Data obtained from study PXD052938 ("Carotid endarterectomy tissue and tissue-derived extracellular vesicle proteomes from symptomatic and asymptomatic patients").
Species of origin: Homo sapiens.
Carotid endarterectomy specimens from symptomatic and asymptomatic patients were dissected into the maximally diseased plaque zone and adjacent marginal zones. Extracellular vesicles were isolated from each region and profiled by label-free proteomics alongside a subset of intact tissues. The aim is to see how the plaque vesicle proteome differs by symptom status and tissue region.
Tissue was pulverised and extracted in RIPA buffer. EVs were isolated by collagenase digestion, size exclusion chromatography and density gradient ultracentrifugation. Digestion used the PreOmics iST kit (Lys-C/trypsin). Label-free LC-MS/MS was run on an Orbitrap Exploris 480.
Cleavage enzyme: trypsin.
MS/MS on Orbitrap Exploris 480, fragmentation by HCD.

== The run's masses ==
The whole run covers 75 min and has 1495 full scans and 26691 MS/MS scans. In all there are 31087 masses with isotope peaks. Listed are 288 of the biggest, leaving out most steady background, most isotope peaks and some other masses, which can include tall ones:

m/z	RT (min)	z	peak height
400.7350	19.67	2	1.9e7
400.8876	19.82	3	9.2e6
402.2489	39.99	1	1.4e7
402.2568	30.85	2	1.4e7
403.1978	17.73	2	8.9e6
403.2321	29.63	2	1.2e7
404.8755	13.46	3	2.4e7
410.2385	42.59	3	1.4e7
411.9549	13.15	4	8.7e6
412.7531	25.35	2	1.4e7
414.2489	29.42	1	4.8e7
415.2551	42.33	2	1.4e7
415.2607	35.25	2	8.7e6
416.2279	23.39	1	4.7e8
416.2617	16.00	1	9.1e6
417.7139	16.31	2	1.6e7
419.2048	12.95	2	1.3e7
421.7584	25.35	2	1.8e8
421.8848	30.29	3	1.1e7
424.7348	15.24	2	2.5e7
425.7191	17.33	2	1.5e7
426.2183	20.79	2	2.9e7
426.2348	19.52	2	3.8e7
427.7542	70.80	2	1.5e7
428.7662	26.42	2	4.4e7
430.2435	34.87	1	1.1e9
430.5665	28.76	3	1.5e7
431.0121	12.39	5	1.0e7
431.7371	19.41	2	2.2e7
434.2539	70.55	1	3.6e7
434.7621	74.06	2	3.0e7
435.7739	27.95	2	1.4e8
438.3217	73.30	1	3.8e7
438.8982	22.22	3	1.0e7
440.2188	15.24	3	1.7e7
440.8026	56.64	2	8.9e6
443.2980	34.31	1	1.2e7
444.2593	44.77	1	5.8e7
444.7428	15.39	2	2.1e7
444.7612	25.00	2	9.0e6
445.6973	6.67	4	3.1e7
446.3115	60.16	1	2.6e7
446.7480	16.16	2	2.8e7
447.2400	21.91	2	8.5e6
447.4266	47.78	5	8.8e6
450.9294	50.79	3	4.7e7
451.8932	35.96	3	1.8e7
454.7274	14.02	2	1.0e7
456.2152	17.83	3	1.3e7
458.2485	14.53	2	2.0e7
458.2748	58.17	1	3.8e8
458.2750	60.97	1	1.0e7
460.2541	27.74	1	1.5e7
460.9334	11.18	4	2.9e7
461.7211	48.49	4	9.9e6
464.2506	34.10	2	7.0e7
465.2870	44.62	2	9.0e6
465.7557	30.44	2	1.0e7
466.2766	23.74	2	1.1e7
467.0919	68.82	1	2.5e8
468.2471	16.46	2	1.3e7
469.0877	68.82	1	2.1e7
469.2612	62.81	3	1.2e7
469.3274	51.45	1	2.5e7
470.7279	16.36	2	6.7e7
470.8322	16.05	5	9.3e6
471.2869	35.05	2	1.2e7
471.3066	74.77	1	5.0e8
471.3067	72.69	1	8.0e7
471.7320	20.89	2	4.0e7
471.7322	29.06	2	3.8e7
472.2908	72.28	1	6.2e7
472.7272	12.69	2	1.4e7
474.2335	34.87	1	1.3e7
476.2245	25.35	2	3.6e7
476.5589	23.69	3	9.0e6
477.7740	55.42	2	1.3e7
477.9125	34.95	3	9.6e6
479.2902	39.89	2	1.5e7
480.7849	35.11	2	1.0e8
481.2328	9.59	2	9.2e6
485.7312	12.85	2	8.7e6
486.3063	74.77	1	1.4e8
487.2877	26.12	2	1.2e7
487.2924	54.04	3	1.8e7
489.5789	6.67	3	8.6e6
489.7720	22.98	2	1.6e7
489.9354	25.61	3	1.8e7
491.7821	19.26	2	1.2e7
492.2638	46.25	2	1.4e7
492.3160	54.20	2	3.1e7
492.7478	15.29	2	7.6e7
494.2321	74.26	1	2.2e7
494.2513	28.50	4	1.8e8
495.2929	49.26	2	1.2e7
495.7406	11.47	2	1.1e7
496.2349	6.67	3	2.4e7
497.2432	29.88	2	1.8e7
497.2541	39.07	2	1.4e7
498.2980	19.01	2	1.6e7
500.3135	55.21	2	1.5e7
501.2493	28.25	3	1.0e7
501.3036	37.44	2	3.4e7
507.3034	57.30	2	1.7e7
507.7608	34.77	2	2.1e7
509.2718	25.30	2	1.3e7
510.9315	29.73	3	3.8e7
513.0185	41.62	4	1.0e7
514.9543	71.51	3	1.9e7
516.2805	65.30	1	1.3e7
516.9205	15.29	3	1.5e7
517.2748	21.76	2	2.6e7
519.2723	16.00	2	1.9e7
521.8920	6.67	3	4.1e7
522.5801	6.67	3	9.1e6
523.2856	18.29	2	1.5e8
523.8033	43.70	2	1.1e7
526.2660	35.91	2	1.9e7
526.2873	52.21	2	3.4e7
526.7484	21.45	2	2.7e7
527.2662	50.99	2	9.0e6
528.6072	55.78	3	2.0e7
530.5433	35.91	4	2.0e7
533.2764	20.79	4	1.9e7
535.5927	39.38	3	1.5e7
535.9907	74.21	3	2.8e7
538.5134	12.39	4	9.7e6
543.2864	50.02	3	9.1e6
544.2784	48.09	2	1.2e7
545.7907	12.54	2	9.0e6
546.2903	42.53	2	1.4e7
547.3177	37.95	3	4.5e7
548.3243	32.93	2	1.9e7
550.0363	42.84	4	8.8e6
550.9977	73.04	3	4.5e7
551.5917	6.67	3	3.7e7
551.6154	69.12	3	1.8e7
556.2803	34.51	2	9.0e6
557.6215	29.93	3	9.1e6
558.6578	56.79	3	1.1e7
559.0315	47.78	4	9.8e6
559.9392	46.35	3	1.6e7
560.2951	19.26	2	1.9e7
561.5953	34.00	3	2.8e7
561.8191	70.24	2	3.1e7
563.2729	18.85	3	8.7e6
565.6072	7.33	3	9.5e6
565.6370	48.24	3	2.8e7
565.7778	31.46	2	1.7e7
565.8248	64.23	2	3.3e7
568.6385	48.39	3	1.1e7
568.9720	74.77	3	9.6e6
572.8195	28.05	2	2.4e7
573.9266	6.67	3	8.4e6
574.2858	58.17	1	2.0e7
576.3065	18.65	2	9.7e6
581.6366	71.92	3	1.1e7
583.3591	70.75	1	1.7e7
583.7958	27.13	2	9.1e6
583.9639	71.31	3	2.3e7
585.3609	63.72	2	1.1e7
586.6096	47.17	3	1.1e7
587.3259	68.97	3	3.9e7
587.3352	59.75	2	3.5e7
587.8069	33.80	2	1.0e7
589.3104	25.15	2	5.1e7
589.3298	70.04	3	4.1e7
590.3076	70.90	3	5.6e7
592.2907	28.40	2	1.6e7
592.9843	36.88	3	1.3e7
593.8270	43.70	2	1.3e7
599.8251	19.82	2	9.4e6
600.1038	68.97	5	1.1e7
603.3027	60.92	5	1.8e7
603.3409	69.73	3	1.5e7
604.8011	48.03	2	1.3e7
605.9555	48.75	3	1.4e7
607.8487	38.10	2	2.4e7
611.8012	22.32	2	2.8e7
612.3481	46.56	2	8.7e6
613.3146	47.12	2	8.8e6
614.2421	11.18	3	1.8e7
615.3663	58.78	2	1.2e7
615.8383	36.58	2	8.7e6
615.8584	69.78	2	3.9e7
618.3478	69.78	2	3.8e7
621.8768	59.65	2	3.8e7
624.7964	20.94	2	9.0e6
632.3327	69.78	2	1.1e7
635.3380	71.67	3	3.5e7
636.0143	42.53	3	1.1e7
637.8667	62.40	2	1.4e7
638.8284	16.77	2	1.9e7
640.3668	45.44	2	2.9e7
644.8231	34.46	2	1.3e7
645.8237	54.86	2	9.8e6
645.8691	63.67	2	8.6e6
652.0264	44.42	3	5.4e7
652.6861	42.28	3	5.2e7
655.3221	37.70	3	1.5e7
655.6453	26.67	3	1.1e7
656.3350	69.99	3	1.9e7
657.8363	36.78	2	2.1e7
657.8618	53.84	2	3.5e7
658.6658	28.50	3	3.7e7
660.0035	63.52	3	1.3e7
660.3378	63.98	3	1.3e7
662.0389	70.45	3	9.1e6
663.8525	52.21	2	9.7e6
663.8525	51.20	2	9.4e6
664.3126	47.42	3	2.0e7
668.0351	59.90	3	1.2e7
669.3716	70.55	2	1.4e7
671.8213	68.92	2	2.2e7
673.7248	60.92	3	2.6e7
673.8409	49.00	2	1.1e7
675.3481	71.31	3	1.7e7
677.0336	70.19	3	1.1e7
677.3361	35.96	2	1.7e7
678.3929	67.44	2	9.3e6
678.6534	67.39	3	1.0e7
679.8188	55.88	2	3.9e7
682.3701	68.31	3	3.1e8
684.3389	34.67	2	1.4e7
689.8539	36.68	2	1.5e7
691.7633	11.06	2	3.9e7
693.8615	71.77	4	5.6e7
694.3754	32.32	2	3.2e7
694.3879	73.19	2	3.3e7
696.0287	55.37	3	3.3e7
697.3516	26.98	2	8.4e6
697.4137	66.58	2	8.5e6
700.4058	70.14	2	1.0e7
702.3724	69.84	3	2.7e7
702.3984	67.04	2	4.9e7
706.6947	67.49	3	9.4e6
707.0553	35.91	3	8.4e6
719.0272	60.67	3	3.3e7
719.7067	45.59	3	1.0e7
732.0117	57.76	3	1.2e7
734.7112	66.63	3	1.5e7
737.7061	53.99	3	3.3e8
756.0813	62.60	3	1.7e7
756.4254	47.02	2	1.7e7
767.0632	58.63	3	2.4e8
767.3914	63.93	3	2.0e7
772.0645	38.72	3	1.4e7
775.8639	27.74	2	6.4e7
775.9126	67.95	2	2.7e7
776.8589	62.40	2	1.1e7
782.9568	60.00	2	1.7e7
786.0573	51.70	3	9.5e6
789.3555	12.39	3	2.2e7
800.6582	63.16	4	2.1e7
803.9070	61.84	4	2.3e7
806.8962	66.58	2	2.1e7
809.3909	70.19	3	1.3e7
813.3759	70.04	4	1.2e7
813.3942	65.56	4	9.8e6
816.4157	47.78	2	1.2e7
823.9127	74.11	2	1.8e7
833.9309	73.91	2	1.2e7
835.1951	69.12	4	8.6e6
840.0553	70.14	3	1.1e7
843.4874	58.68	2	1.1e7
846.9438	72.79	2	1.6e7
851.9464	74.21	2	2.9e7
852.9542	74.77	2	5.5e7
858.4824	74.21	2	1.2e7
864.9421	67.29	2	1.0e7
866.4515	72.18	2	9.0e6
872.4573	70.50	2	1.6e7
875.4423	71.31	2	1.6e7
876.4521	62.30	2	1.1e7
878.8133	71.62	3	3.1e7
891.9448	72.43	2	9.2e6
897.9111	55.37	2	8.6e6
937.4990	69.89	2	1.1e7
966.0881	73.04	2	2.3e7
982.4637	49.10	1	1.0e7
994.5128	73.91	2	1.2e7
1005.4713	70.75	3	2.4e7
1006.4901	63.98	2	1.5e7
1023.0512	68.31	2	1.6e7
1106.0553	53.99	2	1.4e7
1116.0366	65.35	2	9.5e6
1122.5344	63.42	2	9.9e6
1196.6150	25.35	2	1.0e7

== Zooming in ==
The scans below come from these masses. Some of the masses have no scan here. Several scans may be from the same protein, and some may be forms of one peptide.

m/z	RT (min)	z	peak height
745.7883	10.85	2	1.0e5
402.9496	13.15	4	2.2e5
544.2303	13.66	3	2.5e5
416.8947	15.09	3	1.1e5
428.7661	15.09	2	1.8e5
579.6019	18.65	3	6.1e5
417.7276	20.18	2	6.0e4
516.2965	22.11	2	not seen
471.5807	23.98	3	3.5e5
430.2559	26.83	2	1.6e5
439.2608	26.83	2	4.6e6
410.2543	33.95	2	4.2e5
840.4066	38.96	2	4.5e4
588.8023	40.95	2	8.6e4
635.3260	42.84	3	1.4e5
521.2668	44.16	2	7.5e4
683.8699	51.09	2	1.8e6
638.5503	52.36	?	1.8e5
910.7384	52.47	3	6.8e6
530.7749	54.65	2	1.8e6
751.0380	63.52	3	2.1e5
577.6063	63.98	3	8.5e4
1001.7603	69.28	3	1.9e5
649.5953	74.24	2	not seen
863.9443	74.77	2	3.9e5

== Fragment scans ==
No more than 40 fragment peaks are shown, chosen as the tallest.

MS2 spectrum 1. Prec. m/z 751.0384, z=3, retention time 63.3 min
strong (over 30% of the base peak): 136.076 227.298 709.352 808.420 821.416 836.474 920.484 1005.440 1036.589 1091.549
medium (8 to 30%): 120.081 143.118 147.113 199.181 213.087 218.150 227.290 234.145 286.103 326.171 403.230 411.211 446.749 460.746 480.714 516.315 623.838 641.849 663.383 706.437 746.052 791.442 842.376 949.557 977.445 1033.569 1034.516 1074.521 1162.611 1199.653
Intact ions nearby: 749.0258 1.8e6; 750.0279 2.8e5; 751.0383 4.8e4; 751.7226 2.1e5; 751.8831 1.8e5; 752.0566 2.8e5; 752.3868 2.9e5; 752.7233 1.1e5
Sequences that fit:
- GGRDLDGNGYPDLIVGSFGVDK, 60%
- something else, 40%
From: Integrin alpha-5 (ITGA5, P08648), if the peptide is right
Fragment matches: 120.081 Imm-F, 136.076 Imm-Y, 147.113 y1, 326.171 int(PDL), 623.838 y12(2+), 709.352 y7, 808.420 y8, 842.376 b9, 977.445 a10, 1005.440 b10
Likely co-fragmented peptide: DSTYSLSSTLTLSK, charge 2, m/z 751.88; its peaks: 234.145 y2, 836.474 y8, 949.557 y9, 1036.589 y10, 1199.653 y11

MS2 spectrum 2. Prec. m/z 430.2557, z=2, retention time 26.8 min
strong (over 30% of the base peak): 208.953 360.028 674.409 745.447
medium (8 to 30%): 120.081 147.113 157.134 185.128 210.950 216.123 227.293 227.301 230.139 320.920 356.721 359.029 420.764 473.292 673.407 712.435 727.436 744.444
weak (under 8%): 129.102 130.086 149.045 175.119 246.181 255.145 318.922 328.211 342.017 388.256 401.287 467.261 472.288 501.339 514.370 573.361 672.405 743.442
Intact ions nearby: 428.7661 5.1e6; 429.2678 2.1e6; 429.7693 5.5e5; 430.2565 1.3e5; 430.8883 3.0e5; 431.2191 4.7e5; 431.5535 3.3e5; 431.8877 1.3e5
Sequences that fit:
- FGT[Dehydrated]AIAAVK, 85%
- something else, 15%
From: Integrin alpha-1 (ITGA1, P56199)
Fragment matches: 120.081 Imm-F, 129.102 y1-18, 130.086 y1-17, 147.113 y1, 246.181 y2, 328.211 y7(2+), 356.721 y8(2+), 388.256 y4, 501.339 y5, 712.435 y8

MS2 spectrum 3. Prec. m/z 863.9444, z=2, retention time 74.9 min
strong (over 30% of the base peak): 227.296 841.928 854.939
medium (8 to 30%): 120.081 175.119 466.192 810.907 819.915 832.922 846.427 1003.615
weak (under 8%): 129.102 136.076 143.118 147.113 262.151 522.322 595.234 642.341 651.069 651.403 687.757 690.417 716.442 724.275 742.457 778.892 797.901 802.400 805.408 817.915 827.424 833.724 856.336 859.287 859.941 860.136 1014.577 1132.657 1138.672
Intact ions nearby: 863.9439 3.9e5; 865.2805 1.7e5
Sequences that fit:
- GLGTDEESILTLLTSR with a sodium ion in place of a proton (+21.982 Da); the site is not settled, 40%
- something else, 60%
From: Annexin A5 (ANXA5, P08758), if the peptide is right
Fragment matches: 143.118 a2, 175.119 y1, 262.151 y2, 466.192 b5, 595.234 b6, 690.417 y6, 724.275 b7, 778.892 y14(2+), 854.939 p-18(2+), 1003.615 y9, 1132.657 y10

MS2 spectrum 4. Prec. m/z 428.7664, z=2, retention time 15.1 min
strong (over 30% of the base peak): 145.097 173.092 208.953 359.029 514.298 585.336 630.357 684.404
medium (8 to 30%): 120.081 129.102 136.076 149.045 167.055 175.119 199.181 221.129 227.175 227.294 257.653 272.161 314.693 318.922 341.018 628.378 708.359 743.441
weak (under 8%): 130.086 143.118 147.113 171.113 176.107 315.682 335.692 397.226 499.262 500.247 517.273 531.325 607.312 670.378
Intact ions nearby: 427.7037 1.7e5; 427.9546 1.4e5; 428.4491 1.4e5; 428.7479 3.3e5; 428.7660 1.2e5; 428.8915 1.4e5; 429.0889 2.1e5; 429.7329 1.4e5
Sequences that fit:
- LLIQQNK, 95%
From: Procollagen-lysine,2-oxoglutarate 5-dioxygenase 1 (PLOD1, Q02809) (or a close relative)
Fragment matches: 129.102 y1-18, 130.086 y1-17, 147.113 y1, 199.181 a2, 227.175 b2, 315.682 y5(2+), 499.262 y4-18, 500.247 y4-17, 517.273 y4, 630.357 y5, 743.441 y6
Likely co-fragmented peptide: TAVAPIER, charge 2, m/z 428.75; its peaks: 173.092 b2, 175.119 y1, 272.161 b3, 514.298 y4, 585.336 y5, 684.404 y6

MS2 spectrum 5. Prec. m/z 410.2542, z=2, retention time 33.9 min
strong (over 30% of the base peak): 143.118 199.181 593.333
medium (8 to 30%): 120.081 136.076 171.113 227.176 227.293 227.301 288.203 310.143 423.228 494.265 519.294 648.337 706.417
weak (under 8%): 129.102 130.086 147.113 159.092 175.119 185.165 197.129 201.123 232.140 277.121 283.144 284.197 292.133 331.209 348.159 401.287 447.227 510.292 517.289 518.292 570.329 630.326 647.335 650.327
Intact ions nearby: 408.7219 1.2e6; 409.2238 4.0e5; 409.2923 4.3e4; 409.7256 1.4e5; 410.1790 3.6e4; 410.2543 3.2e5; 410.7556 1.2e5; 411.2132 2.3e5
Sequences that fit:
- LIVALM[Dioxidation]K, 90%
From: Annexin A5 (ANXA5, P08758) (or a close relative)
Fragment matches: 129.102 y1-18, 130.086 y1-17, 143.118 int(VA-28), 147.113 y1, 171.113 int(VA), 199.181 a2, 227.176 b2, 277.121 int(LM[Dioxidation]), 284.197 int(IVA), 292.133 y2-18, 310.143 y2, 348.159 int(ALM[Dioxidation]), 423.228 y3, 447.227 int(VALM[Dioxidation]), 494.265 y4, 593.333 y5, 706.417 y6

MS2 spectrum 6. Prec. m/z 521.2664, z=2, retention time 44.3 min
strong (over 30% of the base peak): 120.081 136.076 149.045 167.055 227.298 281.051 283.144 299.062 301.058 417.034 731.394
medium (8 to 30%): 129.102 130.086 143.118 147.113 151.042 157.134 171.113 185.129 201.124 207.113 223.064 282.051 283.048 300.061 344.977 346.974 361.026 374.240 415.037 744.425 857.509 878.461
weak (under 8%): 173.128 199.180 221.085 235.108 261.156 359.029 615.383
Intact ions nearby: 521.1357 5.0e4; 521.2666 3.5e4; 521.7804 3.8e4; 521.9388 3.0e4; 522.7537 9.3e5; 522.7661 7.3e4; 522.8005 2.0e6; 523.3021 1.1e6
Sequences that fit:
- YFDEILNK, 99%
From: Plexin-C1 (PLXNC1, O60486)
Fragment matches: 120.081 Imm-F, 129.102 y1-18, 130.086 y1-17, 136.076 Imm-Y, 147.113 y1, 261.156 y2, 283.144 a2, 374.240 y3, 731.394 y6, 878.461 y7

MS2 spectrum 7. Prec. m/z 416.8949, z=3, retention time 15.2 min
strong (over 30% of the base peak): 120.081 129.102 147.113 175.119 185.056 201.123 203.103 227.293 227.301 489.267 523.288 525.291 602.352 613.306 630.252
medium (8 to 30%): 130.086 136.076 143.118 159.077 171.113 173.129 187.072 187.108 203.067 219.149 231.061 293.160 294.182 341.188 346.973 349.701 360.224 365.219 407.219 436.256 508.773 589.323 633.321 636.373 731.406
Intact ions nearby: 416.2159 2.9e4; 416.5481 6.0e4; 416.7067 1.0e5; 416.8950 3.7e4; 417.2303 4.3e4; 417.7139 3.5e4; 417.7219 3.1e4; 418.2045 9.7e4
Sequences that fit:
- AQRQEISAAFK, 99%
From: Annexin A5 (ANXA5, P08758)
Fragment matches: 120.081 Imm-F, 129.102 y1-18, 130.086 y1-17, 147.113 y1, 294.182 y2, 365.219 y3, 407.219 b7(2+), 436.256 y4, 523.288 y5, 525.291 y9(2+), 589.323 y10(2+), 613.306 b5, 636.373 y6

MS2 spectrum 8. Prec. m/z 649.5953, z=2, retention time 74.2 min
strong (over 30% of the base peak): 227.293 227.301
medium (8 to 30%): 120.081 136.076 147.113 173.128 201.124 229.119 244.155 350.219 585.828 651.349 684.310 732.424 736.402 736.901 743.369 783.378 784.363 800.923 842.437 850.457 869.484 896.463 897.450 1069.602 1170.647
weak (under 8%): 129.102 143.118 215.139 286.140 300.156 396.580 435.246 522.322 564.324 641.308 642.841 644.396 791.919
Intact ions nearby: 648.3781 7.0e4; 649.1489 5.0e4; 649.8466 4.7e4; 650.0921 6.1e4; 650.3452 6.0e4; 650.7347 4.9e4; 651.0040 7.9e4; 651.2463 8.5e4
Sequences that fit: unknown

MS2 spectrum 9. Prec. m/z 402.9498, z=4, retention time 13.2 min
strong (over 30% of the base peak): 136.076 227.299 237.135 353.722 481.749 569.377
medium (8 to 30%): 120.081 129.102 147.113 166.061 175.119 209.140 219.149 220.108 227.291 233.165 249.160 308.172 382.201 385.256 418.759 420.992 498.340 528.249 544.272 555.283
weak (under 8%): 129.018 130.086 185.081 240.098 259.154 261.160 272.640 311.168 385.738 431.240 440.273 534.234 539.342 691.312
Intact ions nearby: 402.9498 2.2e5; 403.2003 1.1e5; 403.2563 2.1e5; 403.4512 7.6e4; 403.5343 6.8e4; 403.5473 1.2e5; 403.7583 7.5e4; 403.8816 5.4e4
Sequences that fit: unassigned

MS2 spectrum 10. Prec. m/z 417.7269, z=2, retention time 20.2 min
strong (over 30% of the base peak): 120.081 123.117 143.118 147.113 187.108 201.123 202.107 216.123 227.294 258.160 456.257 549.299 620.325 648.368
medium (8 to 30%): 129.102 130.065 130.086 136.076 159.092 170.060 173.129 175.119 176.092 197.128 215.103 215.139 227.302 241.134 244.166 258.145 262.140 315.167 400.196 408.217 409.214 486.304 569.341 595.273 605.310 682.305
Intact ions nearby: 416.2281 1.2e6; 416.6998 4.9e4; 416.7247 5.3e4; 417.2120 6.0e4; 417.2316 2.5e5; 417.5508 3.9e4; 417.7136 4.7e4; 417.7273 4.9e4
Sequences that fit:
- WVSSSLR, 98%
From: Butyrophilin subfamily 3 member A2 (BTN3A2, P78410) (or a close relative)
Fragment matches: 159.092 Imm-W, 175.119 y1, 258.160 a2, 409.214 p-17(2+), 549.299 y5, 648.368 y6

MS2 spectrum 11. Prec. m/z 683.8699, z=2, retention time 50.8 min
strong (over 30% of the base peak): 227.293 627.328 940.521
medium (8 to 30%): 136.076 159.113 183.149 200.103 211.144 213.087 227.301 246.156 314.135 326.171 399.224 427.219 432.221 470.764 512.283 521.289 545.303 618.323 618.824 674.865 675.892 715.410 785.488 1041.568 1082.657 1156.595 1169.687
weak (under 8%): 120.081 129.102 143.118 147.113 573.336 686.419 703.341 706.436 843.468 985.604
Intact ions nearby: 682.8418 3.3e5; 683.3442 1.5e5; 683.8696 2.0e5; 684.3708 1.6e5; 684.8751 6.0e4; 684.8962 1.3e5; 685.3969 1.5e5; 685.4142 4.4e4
Sequences that fit:
- LPDTPQGLLGEAR, 99%
From: Endoglin (ENG, P17813)
Fragment matches: 183.149 a2, 211.144 b2, 213.087 int(PD), 246.156 y2, 314.135 int(PDT), 326.171 b3, 399.224 a4, 427.219 b4, 432.221 y4, 470.764 y9(2+), 512.283 y10-18(2+), 521.289 y10(2+), 545.303 y5, 618.323 y12-18(2+), 618.824 y12-18(2+) iso1, 627.328 y12(2+), 674.865 p-18(2+), 715.410 y7, 843.468 y8, 940.521 y9, 1041.568 y10, 1156.595 y11

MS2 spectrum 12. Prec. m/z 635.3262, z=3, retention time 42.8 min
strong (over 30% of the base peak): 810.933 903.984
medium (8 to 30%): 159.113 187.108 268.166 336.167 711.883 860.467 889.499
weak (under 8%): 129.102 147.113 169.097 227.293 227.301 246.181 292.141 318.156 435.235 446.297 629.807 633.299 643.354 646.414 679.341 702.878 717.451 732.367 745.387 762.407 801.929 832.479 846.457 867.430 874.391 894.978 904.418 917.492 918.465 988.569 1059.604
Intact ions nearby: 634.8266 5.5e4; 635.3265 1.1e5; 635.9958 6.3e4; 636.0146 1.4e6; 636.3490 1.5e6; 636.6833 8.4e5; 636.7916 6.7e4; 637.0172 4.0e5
Sequences that fit:
- VASERDTDIASLQEELK, 90%
From: Sarcolemmal membrane-associated protein (SLMAP, Q14BN4)
Fragment matches: 129.102 y1-18, 147.113 y1, 846.457 y7, 867.430 y15(2+), 874.391 b8, 917.492 y8
Likely co-fragmented peptide: VSVPTHPEAVGDASLTVVK, charge 3, m/z 636.01; its peaks: 187.108 b2, 246.181 y2, 446.297 y4, 646.414 y6, 717.451 y7, 832.479 y8, 889.499 y9, 918.465 b9, 988.569 y10, 1059.604 y11

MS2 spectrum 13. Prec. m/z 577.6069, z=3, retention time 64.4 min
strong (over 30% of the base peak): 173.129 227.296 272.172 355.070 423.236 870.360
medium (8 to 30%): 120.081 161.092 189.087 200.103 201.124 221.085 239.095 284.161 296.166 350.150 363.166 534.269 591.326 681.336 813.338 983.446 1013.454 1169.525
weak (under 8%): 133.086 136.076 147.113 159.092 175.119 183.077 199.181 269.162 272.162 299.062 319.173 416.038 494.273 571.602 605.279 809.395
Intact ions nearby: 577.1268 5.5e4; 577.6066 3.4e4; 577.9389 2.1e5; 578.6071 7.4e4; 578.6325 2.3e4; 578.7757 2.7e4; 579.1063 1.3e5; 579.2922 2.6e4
Sequences that fit:
- TSITSDIGM[Oxidation]QFFDPR, 99%
From: Beta-sarcoglycan (SGCB, Q16585)
Fragment matches: 120.081 Imm-F, 161.092 a2, 175.119 y1, 189.087 b2, 272.172 y2, 284.161 b3-18, 534.269 y4, 571.602 p-18(3+), 605.279 b6, 681.336 y5, 809.395 y6, 1013.454 y8

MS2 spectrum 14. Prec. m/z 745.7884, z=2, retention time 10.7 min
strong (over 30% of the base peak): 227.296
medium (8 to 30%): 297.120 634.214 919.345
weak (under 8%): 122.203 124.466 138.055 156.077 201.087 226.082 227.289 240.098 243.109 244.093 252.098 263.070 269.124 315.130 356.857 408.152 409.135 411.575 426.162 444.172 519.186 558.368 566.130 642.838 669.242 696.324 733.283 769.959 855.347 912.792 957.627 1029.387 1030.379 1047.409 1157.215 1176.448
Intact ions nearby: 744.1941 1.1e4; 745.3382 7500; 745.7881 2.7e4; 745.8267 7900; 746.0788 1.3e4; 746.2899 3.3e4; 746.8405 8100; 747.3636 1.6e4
Sequences that fit:
- ENAEQGEVDM[Oxidation]ESH, 99%
From: CD99 antigen (CD99, P14209)
Fragment matches: 156.077 y1, 226.082 b2-18, 243.109 y2, 244.093 b2, 297.120 b3-18, 315.130 b3, 426.162 b4-18, 444.172 b4, 519.186 y4, 634.214 y5, 733.283 y6, 855.347 y8-64, 919.345 y8, 1029.387 y9-18, 1030.379 y9-17, 1047.409 y9, 1176.448 y10

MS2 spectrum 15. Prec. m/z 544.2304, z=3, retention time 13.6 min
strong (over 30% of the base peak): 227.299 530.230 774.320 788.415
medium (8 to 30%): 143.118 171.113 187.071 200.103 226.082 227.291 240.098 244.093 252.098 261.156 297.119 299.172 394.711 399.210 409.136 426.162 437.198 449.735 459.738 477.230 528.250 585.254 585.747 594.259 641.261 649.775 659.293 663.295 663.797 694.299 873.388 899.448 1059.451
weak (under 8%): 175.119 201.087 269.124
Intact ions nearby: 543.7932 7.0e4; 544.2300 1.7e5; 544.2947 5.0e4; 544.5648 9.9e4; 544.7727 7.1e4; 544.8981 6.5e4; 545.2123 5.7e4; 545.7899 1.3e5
Against scan 14, the neutral mass is about 140.11 Da heavier. Recurring here: scan 14's b2. Moved by the same mass: that scan's y4 to 659.293 (y5 here), y5 to 774.320 (y6 here), y6 to 873.388 (y7 here), y8 to 1059.451 (y9 here).
Sequences that fit:
- ENAEQGEVDMESHR, 99%
From: CD99 antigen (CD99, P14209)
Fragment matches: 175.119 y1, 187.071 int(GE), 201.087 int(AE), 226.082 b2-18, 244.093 b2, 297.119 b3-18, 399.210 y3, 426.162 b4-18, 437.198 y7(2+), 528.250 y4, 530.230 y9(2+), 585.254 y10-18(2+), 585.747 y10-17(2+), 594.259 y10(2+), 649.775 y11-18(2+), 659.293 y5, 694.299 y12(2+), 774.320 y6, 873.388 y7, 1059.451 y9

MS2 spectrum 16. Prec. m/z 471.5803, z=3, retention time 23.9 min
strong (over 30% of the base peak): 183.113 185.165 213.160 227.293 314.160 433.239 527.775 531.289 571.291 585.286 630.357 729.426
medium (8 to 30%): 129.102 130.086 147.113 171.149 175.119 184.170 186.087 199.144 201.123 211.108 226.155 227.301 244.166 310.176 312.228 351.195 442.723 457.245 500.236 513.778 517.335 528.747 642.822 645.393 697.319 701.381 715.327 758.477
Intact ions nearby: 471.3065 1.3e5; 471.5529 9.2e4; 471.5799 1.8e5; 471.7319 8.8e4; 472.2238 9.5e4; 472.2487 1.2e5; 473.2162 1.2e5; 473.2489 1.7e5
Sequences that fit:
- DPDRFRPDGLPK, 90%
From: Serum amyloid A-4 protein (SAA4, P35542)
Fragment matches: 129.102 y1-18, 130.086 y1-17, 147.113 y1, 226.155 y2-18, 244.166 y2, 433.239 y11(3+), 442.723 b7(2+), 500.236 b8(2+), 528.747 b9(2+), 585.286 b10(2+)

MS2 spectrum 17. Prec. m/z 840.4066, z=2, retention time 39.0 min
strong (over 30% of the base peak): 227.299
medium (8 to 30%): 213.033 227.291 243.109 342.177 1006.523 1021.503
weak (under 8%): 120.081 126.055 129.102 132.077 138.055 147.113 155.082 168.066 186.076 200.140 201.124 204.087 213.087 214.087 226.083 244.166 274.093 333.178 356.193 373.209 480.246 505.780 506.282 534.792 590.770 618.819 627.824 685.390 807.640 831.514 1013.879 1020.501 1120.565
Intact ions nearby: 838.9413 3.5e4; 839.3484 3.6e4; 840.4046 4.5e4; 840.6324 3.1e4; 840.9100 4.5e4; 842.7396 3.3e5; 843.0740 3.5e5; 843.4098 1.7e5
Sequences that fit:
- NQVAM[Oxidation]NPTNTIFDAK, 99%
From: Heat shock-related 70 kDa protein 2 (HSPA2, P54652)
Fragment matches: 120.081 Imm-F, 129.102 y1-18, 147.113 y1, 200.140 y2-18, 201.124 y2-17, 226.083 b2-17, 243.109 b2, 333.178 y3, 342.177 b3, 480.246 y4, 1006.523 y9, 1120.565 y10

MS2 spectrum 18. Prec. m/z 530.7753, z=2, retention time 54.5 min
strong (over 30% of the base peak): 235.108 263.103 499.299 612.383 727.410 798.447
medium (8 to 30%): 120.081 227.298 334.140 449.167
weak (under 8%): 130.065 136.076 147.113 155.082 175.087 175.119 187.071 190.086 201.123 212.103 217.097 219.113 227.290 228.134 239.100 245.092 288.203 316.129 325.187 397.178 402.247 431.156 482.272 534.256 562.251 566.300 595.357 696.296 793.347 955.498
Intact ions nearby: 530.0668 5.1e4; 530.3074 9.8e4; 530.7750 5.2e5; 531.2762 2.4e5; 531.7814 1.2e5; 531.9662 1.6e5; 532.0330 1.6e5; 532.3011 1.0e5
Sequences that fit:
- DFADIPNLR, 99%
From: Mimecan (OGN, P20774)
Fragment matches: 120.081 Imm-F, 175.119 y1, 187.071 int(AD), 212.103 int(PN), 219.113 int(FA), 228.134 int(NL), 235.108 a2, 245.092 b2-18, 263.103 b2, 288.203 y2, 316.129 b3-18, 325.187 int(IPN), 334.140 b3, 402.247 y3, 431.156 b4-18, 449.167 b4, 482.272 y4-17, 499.299 y4, 534.256 a5, 562.251 b5, 595.357 y5-17, 612.383 y5, 727.410 y6, 798.447 y7

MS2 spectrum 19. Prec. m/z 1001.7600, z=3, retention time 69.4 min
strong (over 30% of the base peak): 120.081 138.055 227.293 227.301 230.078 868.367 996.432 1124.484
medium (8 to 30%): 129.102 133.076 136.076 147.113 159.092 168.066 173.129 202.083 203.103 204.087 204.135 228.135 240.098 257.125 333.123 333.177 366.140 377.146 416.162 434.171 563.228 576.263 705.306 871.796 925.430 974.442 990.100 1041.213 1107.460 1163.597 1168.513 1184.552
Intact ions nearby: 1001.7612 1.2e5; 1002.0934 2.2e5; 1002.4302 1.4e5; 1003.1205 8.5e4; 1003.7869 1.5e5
Sequences that fit:
- NSMTFSGPVEDM[Oxidation]FGYTVQQYENEEGK, 90%
From: Integrin alpha-1 (ITGA1, P56199)
Fragment matches: 120.081 Imm-F, 129.102 y1-18, 136.076 Imm-Y, 147.113 y1, 202.083 b2, 204.135 y2, 228.135 int(VQ), 257.125 int(QQ), 333.123 b3, 333.177 y3, 416.162 b4-18, 434.171 b4, 563.228 b5-18, 576.263 y5, 705.306 y6, 868.367 y7, 996.432 y8, 1107.460 y9-17, 1124.484 y9, 1168.513 y20(2+)

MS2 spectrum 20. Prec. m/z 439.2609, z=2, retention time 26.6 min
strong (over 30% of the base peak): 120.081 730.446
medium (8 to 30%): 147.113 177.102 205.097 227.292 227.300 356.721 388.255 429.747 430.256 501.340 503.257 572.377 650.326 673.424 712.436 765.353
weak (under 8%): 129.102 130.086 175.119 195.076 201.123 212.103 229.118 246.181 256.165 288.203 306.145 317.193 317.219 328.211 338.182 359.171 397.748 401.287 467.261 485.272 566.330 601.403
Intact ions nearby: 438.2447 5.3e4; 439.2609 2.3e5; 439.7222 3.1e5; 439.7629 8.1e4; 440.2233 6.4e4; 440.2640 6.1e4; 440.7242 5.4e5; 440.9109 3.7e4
Against scan 2, the neutral mass is about 18.01 Da heavier. Shared peaks include scan 2's y1, y2, y4 and y5. Shifted by that mass: that scan's y8 to 730.446.
Sequences that fit:
- FGTAIAAVK, 99%
From: Integrin alpha-1 (ITGA1, P56199)
Fragment matches: 120.081 Imm-F, 129.102 y1-18, 130.086 y1-17, 147.113 y1, 177.102 a2, 205.097 b2, 246.181 y2, 256.165 int(AIA), 306.145 b3, 317.219 y3, 328.211 y7-18(2+), 356.721 y8-18(2+), 359.171 b4-18, 388.255 y4, 430.256 p-18(2+), 501.340 y5, 572.377 y6, 673.424 y7, 712.436 y8-18, 730.446 y8
Likely co-fragmented peptide: IDFGEAAR, charge 2, m/z 439.72; its peaks: 175.119 y1, 229.118 b2, 317.193 y3, 503.257 y5, 650.326 y6, 765.353 y7

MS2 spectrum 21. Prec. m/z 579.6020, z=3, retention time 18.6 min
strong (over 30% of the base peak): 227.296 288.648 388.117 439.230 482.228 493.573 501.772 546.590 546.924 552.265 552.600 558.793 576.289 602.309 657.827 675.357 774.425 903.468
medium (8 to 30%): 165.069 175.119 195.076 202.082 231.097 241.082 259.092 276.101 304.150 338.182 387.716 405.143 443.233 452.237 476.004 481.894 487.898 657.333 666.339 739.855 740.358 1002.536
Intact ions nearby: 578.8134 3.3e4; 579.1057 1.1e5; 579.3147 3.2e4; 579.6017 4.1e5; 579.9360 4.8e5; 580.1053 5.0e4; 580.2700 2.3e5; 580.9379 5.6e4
Sequences that fit:
- EEM[Oxidation]QSNVEVVHTYR, 99%
From: Protein NDRG1 (NDRG1, Q92597)
Fragment matches: 175.119 y1, 202.082 int(SN), 231.097 a2, 241.082 b2-18, 259.092 b2, 276.101 int(M[Oxidation]Q), 288.648 y4(2+), 338.182 y2, 387.716 y6(2+), 388.117 b3-18, 405.143 int(EM[Oxidation]Q), 439.230 y3, 443.233 y7-18(2+), 452.237 y7(2+), 493.573 y12(3+), 501.772 y8(2+), 558.793 y9(2+), 576.289 y4, 602.309 y10(2+), 657.333 y11-18(2+), 657.827 y11-17(2+), 666.339 y11(2+), 675.357 y5, 739.855 y12(2+), 740.358 y12(2+) iso1, 774.425 y6, 903.468 y7, 1002.536 y8

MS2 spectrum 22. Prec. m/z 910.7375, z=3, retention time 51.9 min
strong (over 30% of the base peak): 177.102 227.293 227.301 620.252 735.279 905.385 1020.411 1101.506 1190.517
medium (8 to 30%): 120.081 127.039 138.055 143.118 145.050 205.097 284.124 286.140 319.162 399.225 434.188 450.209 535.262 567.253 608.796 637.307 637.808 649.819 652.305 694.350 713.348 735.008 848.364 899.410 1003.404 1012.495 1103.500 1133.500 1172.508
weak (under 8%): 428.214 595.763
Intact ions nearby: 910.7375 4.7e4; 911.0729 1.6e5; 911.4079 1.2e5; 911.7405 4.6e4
Sequences that fit: not identified

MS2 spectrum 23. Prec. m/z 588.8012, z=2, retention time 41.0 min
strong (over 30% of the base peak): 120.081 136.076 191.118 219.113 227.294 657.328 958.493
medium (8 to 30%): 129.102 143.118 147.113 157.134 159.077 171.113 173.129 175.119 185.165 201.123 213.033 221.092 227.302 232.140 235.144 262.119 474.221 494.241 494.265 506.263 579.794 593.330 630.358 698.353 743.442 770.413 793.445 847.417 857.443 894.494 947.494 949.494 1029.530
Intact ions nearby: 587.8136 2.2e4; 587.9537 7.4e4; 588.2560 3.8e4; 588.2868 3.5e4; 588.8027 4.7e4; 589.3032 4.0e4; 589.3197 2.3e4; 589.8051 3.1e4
Sequences that fit:
- FATSLYSM[Oxidation]IK, 99%
From: Annexin A5 (ANXA5, P08758)
Fragment matches: 120.081 Imm-F, 129.102 y1-18, 136.076 Imm-Y, 147.113 y1, 173.129 int(SL-28), 191.118 a2, 201.123 int(SL), 219.113 b2, 494.265 y4, 506.263 y9-18(2+), 579.794 p-18(2+), 593.330 y5-64, 657.328 y5, 770.413 y6, 793.445 y7-64, 857.443 y7, 894.494 y8-64, 958.493 y8, 1029.530 y9

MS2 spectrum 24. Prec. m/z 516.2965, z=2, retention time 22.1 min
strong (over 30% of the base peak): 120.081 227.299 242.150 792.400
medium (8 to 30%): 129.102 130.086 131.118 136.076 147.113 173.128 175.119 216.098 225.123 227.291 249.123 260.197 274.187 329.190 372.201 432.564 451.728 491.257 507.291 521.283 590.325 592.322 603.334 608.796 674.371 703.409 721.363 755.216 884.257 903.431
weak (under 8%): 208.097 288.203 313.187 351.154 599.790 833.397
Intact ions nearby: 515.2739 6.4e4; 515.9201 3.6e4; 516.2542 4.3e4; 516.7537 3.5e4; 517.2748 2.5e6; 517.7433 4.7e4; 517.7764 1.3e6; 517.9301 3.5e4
Sequences that fit:
- QSIIVAASSR, 85%
- something else, 15%
From: FERM, ARHGEF and pleckstrin domain-containing protein 1 (FARP1, Q9Y4F1)
Fragment matches: 175.119 y1, 216.098 b2, 491.257 y5, 507.291 p-18(2+), 590.325 y6, 703.409 y7
Likely co-fragmented peptide: LQAEAFQAR, charge 2, m/z 517.28; its peaks: 242.150 b2, 313.187 b3, 521.283 y4, 592.322 y5, 721.363 y6, 792.400 y7

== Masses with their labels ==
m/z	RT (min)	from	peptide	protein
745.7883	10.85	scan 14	ENAEQGEVDM[Oxidation]ESH	CD99
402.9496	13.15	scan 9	unknown	-
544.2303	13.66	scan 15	ENAEQGEVDMESHR	CD99
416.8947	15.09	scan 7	AQRQEISAAFK	ANXA5
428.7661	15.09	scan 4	LLIQQNK	PLOD1 (or a close relative)
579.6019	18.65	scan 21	EEM[Oxidation]QSNVEVVHTYR	NDRG1
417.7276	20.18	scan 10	WVSSSLR	BTN3A2 (or a close relative)
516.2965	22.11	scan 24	QSIIVAASSR	FARP1
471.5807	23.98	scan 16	DPDRFRPDGLPK	SAA4
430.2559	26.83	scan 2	FGT[Dehydrated]AIAAVK	ITGA1
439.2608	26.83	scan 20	FGTAIAAVK	ITGA1
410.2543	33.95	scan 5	LIVALM[Dioxidation]K	ANXA5 (or a close relative)
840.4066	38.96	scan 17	NQVAM[Oxidation]NPTNTIFDAK	HSPA2
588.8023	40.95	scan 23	FATSLYSM[Oxidation]IK	ANXA5
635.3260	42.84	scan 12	VASERDTDIASLQEELK	SLMAP
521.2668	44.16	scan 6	YFDEILNK	PLXNC1
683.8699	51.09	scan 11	LPDTPQGLLGEAR	ENG
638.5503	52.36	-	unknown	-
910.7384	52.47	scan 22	unknown	-
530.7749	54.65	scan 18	DFADIPNLR	OGN
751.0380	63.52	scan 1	GGRDLDGNGYPDLIVGSFGVDK (uncertain)	ITGA5, if the peptide is right
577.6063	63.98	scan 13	TSITSDIGM[Oxidation]QFFDPR	SGCB
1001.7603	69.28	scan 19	NSMTFSGPVEDM[Oxidation]FGYTVQQYENEEGK	ITGA1
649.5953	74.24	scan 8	unknown	-
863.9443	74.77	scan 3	GLGTDEESILTLLTSR with a sodium ion in place of a proton (+21.982 Da); the site is not settled (only a guess)	ANXA5, if the peptide is right

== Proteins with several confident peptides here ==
- Scans 2, 19 and 20: 2 peptides of Integrin alpha-1 (ITGA1, P56199). These scans cover residues 35-60 and 571-579 of its 1179 residues.
- Scans 5, 7 and 23: 3 peptides of Annexin A5 (ANXA5, P08758). These scans cover residues 48-58, 80-86 and 292-301 of its 320 residues. 1 of the peptides could also come from a close relative. Scan 3 may belong here too.
- Scans 14 and 15: 2 peptides of CD99 antigen (CD99, P14209). These scans cover residues 157-170 of its 185 residues.